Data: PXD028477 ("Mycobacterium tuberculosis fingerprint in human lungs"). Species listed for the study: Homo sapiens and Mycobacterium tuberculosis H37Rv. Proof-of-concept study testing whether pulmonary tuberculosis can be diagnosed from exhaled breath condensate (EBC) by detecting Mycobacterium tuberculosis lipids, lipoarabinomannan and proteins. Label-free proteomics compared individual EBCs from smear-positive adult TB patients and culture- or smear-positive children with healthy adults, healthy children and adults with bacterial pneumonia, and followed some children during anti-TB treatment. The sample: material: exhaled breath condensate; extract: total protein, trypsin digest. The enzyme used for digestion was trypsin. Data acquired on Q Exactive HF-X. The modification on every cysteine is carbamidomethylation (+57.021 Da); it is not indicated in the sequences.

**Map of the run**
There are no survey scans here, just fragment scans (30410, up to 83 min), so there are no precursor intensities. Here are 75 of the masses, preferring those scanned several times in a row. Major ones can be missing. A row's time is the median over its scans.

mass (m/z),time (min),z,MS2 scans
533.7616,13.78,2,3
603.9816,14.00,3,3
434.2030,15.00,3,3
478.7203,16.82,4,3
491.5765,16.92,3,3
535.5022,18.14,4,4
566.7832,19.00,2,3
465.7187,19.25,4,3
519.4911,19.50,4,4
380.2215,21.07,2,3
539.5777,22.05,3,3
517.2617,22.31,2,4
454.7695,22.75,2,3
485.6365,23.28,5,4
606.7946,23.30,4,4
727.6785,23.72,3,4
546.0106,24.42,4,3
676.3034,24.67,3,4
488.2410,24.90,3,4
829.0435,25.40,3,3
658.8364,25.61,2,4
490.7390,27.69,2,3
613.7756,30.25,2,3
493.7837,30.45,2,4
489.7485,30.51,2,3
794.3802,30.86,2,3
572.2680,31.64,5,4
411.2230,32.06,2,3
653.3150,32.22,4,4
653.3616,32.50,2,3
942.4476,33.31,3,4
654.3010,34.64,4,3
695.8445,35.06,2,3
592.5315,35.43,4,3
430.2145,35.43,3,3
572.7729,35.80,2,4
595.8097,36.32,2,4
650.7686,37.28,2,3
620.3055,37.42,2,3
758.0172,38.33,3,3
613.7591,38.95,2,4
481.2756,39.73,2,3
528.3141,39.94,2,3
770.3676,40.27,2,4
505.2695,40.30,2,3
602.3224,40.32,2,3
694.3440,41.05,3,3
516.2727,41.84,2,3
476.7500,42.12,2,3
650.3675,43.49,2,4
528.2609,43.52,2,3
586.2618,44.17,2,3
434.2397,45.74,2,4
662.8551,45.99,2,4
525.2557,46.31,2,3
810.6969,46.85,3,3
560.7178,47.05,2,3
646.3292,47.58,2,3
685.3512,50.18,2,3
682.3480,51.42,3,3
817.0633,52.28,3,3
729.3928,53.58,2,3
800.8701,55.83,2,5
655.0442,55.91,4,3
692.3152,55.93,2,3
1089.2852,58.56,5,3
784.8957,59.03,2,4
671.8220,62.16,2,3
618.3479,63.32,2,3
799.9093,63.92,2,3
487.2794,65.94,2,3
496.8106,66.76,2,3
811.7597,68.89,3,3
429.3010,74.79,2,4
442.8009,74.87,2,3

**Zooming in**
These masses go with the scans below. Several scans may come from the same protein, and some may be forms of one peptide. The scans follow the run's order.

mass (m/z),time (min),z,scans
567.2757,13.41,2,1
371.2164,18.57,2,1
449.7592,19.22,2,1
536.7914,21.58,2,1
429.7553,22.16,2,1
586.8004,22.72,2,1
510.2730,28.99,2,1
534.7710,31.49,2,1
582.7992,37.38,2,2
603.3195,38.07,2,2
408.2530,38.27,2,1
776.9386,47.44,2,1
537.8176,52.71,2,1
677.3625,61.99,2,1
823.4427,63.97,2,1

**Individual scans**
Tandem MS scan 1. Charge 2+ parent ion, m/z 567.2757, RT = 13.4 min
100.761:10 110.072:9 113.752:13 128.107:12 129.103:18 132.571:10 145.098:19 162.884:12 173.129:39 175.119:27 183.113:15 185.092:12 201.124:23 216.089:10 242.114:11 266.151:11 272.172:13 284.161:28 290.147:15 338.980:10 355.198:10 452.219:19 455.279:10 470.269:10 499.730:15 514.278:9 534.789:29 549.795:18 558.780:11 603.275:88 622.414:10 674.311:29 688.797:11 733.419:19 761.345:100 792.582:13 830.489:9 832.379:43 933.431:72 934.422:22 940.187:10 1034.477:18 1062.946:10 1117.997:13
Hits:
1. VTTASAPSEDR (confident)
Explained peaks:
m/z 173.13: a2
m/z 175.12: y1
m/z 183.11: b2-H2O
m/z 185.09: PS internal
m/z 201.12: b2
m/z 284.16: b3-H2O
m/z 290.15: y2
m/z 355.20: b4-H2O
m/z 603.28: y5
m/z 674.31: y6
m/z 761.35: y7
m/z 832.38: y8
m/z 933.43: y9
m/z 1034.48: y10

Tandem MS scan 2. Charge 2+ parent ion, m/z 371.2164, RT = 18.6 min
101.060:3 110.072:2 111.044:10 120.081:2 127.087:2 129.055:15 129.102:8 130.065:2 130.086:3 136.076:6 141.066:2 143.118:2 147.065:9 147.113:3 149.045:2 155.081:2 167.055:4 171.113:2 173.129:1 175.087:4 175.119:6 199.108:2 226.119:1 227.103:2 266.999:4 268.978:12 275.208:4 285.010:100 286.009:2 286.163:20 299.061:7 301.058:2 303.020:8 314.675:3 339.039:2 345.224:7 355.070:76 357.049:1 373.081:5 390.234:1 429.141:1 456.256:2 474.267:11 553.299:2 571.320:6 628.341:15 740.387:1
Hits:
1. LGPEAVR (confident)
Explained peaks:
m/z 143.12: a2
m/z 171.11: b2
m/z 175.12: y1
m/z 286.16: y5++
m/z 314.68: y6++
m/z 345.22: y3
m/z 456.26: y4-H2O
m/z 474.27: y4
m/z 571.32: y5
m/z 628.34: y6

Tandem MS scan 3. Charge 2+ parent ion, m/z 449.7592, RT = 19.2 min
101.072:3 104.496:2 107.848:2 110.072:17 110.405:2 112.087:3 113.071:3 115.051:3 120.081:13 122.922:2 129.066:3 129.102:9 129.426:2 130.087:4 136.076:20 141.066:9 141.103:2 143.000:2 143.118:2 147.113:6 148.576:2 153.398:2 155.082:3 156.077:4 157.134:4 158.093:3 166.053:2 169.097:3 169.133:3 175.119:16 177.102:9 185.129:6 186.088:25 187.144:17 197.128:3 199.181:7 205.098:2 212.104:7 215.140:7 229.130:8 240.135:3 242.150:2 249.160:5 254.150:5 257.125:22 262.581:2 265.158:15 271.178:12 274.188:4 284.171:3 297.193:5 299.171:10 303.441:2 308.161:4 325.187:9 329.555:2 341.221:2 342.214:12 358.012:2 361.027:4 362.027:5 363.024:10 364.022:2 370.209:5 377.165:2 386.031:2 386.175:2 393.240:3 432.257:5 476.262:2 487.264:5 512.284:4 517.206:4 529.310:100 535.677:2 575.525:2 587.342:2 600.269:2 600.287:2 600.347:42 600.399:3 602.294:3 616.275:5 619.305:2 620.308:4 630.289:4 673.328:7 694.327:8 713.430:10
Hits:
1. GGALAPGTVR (confident)
Explained peaks:
m/z 112.09: immonium R-NH3
m/z 115.05: b2
m/z 158.09: a3
m/z 175.12: y1
m/z 186.09: b3
m/z 242.15: GAL internal
m/z 265.16: y5++
m/z 271.18: a4
m/z 274.19: y2
m/z 299.17: b4
m/z 342.21: a5
m/z 370.21: b5
m/z 432.26: y4
m/z 512.28: y5-NH3
m/z 529.31: y5
m/z 600.35: y6
m/z 713.43: y7

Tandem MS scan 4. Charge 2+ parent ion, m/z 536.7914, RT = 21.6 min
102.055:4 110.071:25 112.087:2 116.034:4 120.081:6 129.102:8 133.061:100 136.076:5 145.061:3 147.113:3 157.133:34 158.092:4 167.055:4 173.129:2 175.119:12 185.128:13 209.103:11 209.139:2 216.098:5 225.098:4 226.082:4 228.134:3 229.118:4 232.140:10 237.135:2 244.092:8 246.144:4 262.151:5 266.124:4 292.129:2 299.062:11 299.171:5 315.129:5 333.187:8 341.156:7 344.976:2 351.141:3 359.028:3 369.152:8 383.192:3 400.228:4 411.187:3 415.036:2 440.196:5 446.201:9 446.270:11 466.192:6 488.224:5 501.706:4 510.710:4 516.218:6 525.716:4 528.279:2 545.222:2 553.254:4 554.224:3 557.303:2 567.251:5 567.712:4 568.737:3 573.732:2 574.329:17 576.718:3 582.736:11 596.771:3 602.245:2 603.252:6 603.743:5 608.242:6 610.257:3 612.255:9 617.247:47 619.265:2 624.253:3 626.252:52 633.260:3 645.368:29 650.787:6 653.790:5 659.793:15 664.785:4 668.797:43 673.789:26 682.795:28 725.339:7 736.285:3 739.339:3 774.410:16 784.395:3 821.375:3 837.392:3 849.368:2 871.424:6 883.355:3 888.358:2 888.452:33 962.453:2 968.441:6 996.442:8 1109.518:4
Hits:
1. ALNEAQLASR (confident)
Explained peaks:
m/z 102.06: immonium E
m/z 112.09: immonium R-NH3
m/z 157.13: a2
m/z 158.09: y1-NH3
m/z 175.12: y1
m/z 185.13: b2
m/z 262.15: y2
m/z 299.17: b3
m/z 315.13: NEA internal
m/z 333.19: y3
m/z 411.19: b4-NH3
m/z 446.27: y4
m/z 528.28: precursor-NH3++
m/z 557.30: y5-NH3
m/z 574.33: y5
m/z 645.37: y6
m/z 774.41: y7
m/z 871.42: y8-NH3
m/z 888.45: y8

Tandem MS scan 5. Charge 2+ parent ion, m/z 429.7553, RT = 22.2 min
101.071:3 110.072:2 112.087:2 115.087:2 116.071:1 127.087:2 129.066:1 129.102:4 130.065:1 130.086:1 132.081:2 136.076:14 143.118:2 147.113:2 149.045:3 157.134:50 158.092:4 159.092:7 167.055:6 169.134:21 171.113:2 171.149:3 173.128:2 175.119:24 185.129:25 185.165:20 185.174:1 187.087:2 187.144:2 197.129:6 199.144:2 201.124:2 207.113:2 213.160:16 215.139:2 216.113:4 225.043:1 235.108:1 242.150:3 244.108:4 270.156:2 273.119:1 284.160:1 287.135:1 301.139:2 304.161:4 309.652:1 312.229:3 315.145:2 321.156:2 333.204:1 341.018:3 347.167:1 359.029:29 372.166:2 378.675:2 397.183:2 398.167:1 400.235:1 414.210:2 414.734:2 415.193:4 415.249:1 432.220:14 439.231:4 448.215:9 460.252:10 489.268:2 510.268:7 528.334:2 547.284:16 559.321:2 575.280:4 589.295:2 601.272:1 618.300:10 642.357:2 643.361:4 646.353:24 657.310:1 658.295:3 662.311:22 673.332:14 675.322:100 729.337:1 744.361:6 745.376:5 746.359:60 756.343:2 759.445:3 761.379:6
Hits:
1. VLVVTGDR (confident)
Explained peaks:
m/z 112.09: immonium R-NH3
m/z 158.09: y1-NH3
m/z 175.12: y1
m/z 185.17: a2
m/z 213.16: b2
m/z 273.12: y2-NH3
m/z 312.23: b3
m/z 347.17: y3
m/z 448.22: y4
m/z 547.28: y5
m/z 646.35: y6
Probable second peptide in the scan: LAGWQER [z=2] - b2 185.13, b3 242.15, y2 304.16, y3 432.22, y4 618.30, y5 675.32, y6 746.36

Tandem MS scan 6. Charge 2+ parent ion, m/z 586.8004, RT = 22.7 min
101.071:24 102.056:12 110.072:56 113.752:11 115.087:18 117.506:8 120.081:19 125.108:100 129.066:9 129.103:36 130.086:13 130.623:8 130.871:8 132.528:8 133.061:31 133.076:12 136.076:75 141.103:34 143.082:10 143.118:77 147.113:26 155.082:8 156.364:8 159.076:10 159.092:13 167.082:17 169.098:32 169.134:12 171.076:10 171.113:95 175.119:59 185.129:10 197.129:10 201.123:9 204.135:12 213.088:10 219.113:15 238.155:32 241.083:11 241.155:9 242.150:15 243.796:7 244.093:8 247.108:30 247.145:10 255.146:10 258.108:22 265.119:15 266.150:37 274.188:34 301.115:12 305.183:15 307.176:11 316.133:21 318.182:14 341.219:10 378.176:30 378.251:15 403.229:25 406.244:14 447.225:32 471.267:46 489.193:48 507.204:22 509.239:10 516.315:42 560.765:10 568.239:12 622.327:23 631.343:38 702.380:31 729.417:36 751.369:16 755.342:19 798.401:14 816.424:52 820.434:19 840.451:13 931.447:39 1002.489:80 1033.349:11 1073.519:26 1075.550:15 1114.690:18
Hits:
1. VAADNADIEVR (confident)
Explained peaks:
m/z 102.06: immonium E
m/z 143.12: a2
m/z 171.11: b2
m/z 175.12: y1
m/z 242.15: b3
m/z 258.11: AAD internal
m/z 274.19: y2
m/z 301.12: ADN internal
m/z 403.23: y3
m/z 516.32: y4
m/z 631.34: y5
m/z 702.38: y6
m/z 816.42: y7
m/z 931.45: y8
m/z 1002.49: y9
m/z 1073.52: y10

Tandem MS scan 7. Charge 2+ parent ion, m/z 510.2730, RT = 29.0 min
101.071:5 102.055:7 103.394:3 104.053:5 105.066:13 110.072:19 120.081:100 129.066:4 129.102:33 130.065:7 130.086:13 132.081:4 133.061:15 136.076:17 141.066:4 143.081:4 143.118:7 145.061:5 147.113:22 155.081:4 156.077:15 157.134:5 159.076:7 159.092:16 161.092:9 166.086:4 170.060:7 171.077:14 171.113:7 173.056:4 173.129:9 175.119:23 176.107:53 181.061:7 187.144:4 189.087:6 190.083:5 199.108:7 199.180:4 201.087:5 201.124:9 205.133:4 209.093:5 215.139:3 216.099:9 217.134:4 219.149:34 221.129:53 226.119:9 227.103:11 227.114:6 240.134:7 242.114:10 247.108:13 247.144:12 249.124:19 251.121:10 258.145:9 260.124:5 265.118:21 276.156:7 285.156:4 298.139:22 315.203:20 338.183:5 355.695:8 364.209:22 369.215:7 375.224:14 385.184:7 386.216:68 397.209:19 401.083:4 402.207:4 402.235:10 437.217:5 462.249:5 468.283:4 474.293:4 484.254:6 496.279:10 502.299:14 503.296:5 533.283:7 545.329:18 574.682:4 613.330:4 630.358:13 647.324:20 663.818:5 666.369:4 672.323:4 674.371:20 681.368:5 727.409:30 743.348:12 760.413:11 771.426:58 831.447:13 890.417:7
Hits:
1. FTPEAVVEK (confident)
Explained peaks:
m/z 102.06: immonium E
m/z 120.08: immonium F
m/z 129.10: y1-H2O
m/z 130.09: y1-NH3
m/z 147.11: y1
m/z 221.13: a2
m/z 249.12: b2
m/z 258.15: y2-H2O
m/z 276.16: y2
m/z 298.14: PEA internal
m/z 375.22: y3
m/z 386.22: y7++
m/z 397.21: PEAV internal
m/z 474.29: y4
m/z 496.28: PEAVV internal
m/z 545.33: y5
m/z 674.37: y6
m/z 771.43: y7

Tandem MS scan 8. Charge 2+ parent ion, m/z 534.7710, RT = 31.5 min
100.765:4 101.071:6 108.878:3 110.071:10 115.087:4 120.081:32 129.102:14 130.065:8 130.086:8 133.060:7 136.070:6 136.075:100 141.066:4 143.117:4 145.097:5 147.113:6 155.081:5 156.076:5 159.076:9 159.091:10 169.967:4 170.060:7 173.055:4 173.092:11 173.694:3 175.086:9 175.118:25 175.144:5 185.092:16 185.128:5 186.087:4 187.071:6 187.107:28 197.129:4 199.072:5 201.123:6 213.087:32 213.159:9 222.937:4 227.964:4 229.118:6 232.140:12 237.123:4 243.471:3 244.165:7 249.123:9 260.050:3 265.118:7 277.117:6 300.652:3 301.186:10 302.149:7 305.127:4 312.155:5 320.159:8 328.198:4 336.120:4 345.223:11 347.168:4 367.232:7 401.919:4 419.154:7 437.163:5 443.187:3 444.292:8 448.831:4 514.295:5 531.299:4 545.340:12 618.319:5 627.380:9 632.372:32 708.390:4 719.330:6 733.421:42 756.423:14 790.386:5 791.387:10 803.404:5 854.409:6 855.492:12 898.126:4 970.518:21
Hits:
1. DGYTSTVLGR (confident)
Explained peaks:
m/z 136.08: immonium Y
m/z 173.06: b2
m/z 175.12: y1
m/z 232.14: y2
m/z 328.20: y3-NH3
m/z 336.12: b3
m/z 345.22: y3
m/z 419.15: b4-H2O
m/z 437.16: b4
m/z 444.29: y4
m/z 545.34: y5
m/z 632.37: y6
m/z 733.42: y7

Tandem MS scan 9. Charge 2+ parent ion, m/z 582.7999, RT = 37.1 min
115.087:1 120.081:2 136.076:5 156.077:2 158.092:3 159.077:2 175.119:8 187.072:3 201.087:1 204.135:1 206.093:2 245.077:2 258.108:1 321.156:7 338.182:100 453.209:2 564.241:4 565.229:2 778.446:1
Hits:
1. DAAEAAYGVIGK (probable)
Explained peaks:
m/z 136.08: immonium Y
m/z 159.08: a2
m/z 187.07: b2
m/z 204.14: y2
m/z 258.11: b3
m/z 778.45: y8

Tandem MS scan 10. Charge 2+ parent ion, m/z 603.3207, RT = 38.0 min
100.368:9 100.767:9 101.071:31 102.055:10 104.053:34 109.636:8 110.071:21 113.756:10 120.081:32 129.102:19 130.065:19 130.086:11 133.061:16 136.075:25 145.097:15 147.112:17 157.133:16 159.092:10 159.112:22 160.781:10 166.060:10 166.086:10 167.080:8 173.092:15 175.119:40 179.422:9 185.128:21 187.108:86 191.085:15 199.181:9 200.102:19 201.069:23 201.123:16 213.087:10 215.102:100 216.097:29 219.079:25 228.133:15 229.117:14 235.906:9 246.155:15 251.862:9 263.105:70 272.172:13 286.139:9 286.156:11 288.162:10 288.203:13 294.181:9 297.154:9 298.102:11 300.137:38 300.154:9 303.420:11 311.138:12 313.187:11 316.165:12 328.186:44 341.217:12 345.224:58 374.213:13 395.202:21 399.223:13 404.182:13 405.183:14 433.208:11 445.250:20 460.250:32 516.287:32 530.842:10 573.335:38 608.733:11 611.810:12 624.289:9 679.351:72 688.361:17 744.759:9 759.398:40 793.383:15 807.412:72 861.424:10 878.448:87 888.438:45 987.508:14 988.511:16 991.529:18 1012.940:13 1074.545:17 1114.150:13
Hits:
1. DVLAQYAAQAR (probable)
Explained peaks:
m/z 101.07: immonium Q
m/z 136.08: immonium Y
m/z 175.12: y1
m/z 187.11: a2
m/z 215.10: b2
m/z 246.16: y2
m/z 313.19: LAQ internal
m/z 328.19: b3
m/z 374.21: y3
m/z 399.22: b4
m/z 445.25: y4
m/z 516.29: y5
m/z 679.35: y6
m/z 807.41: y7
m/z 861.42: y8-NH3
m/z 878.45: y8
m/z 991.53: y9

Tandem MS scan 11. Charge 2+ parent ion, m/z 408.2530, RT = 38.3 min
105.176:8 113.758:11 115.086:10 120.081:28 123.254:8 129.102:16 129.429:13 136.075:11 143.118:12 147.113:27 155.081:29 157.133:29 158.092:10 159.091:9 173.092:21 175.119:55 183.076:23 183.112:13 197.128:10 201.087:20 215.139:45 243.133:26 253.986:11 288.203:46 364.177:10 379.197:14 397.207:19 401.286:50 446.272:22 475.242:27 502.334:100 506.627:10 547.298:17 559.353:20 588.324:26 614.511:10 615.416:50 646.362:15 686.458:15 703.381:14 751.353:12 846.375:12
Hits:
1. EALTLLR (confident)
Explained peaks:
m/z 158.09: y1-NH3
m/z 173.09: a2
m/z 175.12: y1
m/z 183.08: b2-H2O
m/z 197.13: LT-H2O internal
m/z 201.09: b2
m/z 215.14: LT internal
m/z 288.20: y2
m/z 397.21: b4-H2O
m/z 401.29: y3
m/z 502.33: y4
m/z 615.42: y5
m/z 686.46: y6

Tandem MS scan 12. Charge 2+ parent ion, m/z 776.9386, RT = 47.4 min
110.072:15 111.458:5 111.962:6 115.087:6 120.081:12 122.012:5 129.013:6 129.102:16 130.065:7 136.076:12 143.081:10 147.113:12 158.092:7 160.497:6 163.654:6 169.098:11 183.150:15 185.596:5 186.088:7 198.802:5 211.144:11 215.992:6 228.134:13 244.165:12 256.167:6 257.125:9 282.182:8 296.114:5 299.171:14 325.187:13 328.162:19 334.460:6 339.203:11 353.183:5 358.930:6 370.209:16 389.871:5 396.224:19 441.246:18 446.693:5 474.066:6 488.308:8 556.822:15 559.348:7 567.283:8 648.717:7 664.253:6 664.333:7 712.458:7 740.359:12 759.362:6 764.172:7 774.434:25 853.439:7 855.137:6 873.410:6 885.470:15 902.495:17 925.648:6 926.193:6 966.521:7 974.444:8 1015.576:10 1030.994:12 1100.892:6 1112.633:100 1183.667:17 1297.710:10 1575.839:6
Hits:
1. AALNAPIQGSAADIIK (confident)
Explained peaks:
m/z 115.09: a2
m/z 129.10: y1-H2O
m/z 143.08: b2
m/z 147.11: y1
m/z 158.09: NA-CO internal
m/z 169.10: AP internal
m/z 183.15: PI-CO internal
m/z 186.09: NA internal
m/z 211.14: PI internal
m/z 228.13: LN internal
m/z 256.17: b3
m/z 282.18: API internal
m/z 299.17: ALN internal
m/z 339.20: PIQ internal
m/z 353.18: b4-NH3
m/z 370.21: b4
m/z 396.22: LNAP internal
m/z 441.25: b5
m/z 488.31: y4
m/z 556.82: y11++
m/z 559.35: y5
m/z 774.43: y8
m/z 885.47: y9-NH3
m/z 902.50: y9
m/z 1015.58: y10
m/z 1112.63: y11
m/z 1183.67: y12
m/z 1297.71: y13

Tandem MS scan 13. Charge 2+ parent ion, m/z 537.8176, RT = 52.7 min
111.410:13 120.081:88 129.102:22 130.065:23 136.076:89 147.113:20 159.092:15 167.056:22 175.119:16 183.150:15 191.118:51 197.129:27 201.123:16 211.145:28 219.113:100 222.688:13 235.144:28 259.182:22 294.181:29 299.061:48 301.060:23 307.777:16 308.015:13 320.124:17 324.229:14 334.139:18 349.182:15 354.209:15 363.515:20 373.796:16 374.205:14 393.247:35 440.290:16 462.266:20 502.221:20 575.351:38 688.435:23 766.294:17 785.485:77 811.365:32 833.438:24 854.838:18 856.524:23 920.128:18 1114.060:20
Hits:
1. FAAPLLLSSR (confident)
Explained peaks:
m/z 120.08: immonium F
m/z 175.12: y1
m/z 191.12: a2
m/z 219.11: b2
m/z 324.23: PLL internal
m/z 349.18: y3
m/z 393.25: y7++
m/z 462.27: y4
m/z 575.35: y5
m/z 688.44: y6
m/z 785.49: y7
m/z 856.52: y8

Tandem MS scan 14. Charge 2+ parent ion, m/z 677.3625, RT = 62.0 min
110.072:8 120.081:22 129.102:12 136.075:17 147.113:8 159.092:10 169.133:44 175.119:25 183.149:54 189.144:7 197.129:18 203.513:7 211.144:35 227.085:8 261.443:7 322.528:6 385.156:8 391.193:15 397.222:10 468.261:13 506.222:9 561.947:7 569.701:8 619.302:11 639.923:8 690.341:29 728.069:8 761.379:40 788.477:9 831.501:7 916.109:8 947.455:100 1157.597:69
Hits:
1. PVPIWAALDTDR (confident)
Explained peaks:
m/z 159.09: immonium W
m/z 169.13: a2
m/z 175.12: y1
m/z 183.15: PI-CO internal
m/z 197.13: b2
m/z 211.14: PI internal
m/z 391.19: y3
m/z 397.22: PIW internal
m/z 468.26: PIWA internal
m/z 506.22: y4
m/z 619.30: y5
m/z 690.34: y6
m/z 761.38: y7
m/z 947.46: y8
m/z 1157.60: y10

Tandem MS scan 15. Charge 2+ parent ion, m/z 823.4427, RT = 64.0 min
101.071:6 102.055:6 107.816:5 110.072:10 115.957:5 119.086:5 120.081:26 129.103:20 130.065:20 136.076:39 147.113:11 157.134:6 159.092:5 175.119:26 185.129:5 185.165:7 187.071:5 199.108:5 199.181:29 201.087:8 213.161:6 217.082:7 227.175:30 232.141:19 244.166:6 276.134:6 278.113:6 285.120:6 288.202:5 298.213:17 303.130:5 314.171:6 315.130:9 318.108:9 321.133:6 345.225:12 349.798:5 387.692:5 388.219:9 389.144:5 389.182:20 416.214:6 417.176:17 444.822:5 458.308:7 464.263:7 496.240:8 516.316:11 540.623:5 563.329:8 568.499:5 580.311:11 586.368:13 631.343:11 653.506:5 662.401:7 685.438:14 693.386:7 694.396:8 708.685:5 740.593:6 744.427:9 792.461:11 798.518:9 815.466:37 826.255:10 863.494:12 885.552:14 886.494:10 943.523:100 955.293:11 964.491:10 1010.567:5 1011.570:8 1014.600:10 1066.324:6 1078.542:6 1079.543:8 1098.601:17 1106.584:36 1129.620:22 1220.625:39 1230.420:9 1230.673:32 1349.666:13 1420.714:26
Hits:
1. ASSGLTDESLVQLLGR (confident)
Explained peaks:
m/z 101.07: immonium Q
m/z 102.06: immonium E
m/z 175.12: y1
m/z 232.14: y2
m/z 285.12: b4-H2O
m/z 303.13: b4
m/z 345.23: y3
m/z 388.22: a5
m/z 416.21: b5
m/z 458.31: y4
m/z 586.37: y5
m/z 685.44: y6
m/z 798.52: y7
m/z 885.55: y8
m/z 1014.60: y9
m/z 1129.62: y10
m/z 1230.67: y11
Probable second peptide in the scan: GAVHVVVAETDYQSFAVLYLER [z=3] - b5 464.26, b6 563.33, y4 580.31, b7 662.40, y6 792.46, y7 863.49, y8 1010.57

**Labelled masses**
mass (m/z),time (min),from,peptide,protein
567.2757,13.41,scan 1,VTTASAPSEDR,polA
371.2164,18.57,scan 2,LGPEAVR,grcC1
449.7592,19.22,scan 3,GGALAPGTVR,polA
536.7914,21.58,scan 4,ALNEAQLASR,polA
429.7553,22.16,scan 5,VLVVTGDR,polA
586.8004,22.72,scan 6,VAADNADIEVR,senX3
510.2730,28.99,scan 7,FTPEAVVEK,polA
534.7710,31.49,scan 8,DGYTSTVLGR,polA
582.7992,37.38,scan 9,DAAEAAYGVIGK,polA
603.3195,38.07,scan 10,DVLAQYAAQAR,grcC1
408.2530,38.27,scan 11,EALTLLR,grcC1 (or a close relative)
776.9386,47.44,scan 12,AALNAPIQGSAADIIK,polA
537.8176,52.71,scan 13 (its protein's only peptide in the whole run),FAAPLLLSSR,vapC27 (rests on one peptide)
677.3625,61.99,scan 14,PVPIWAALDTDR,Conserved protein (O86340)
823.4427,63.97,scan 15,ASSGLTDESLVQLLGR,Possible conserved membrane protein (P96258)

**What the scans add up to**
- Scans 1, 3, 4, 5, 7, 8, 9 and 12: 8 peptides of DNA polymerase I (polA, P9WNU5). These scans cover residues 2-12, 142-149, 174-182, 318-327, 540-551, 787-796, 817-832 and 841-850 of its 904 residues.
- Scans 2, 10 and 11: 3 peptides of Nonaprenyl diphosphate synthase (grcC1, O06428). These scans cover residues 139-145, 282-288 and 298-308 of its 335 residues. 1 of the peptides could also come from a close relative.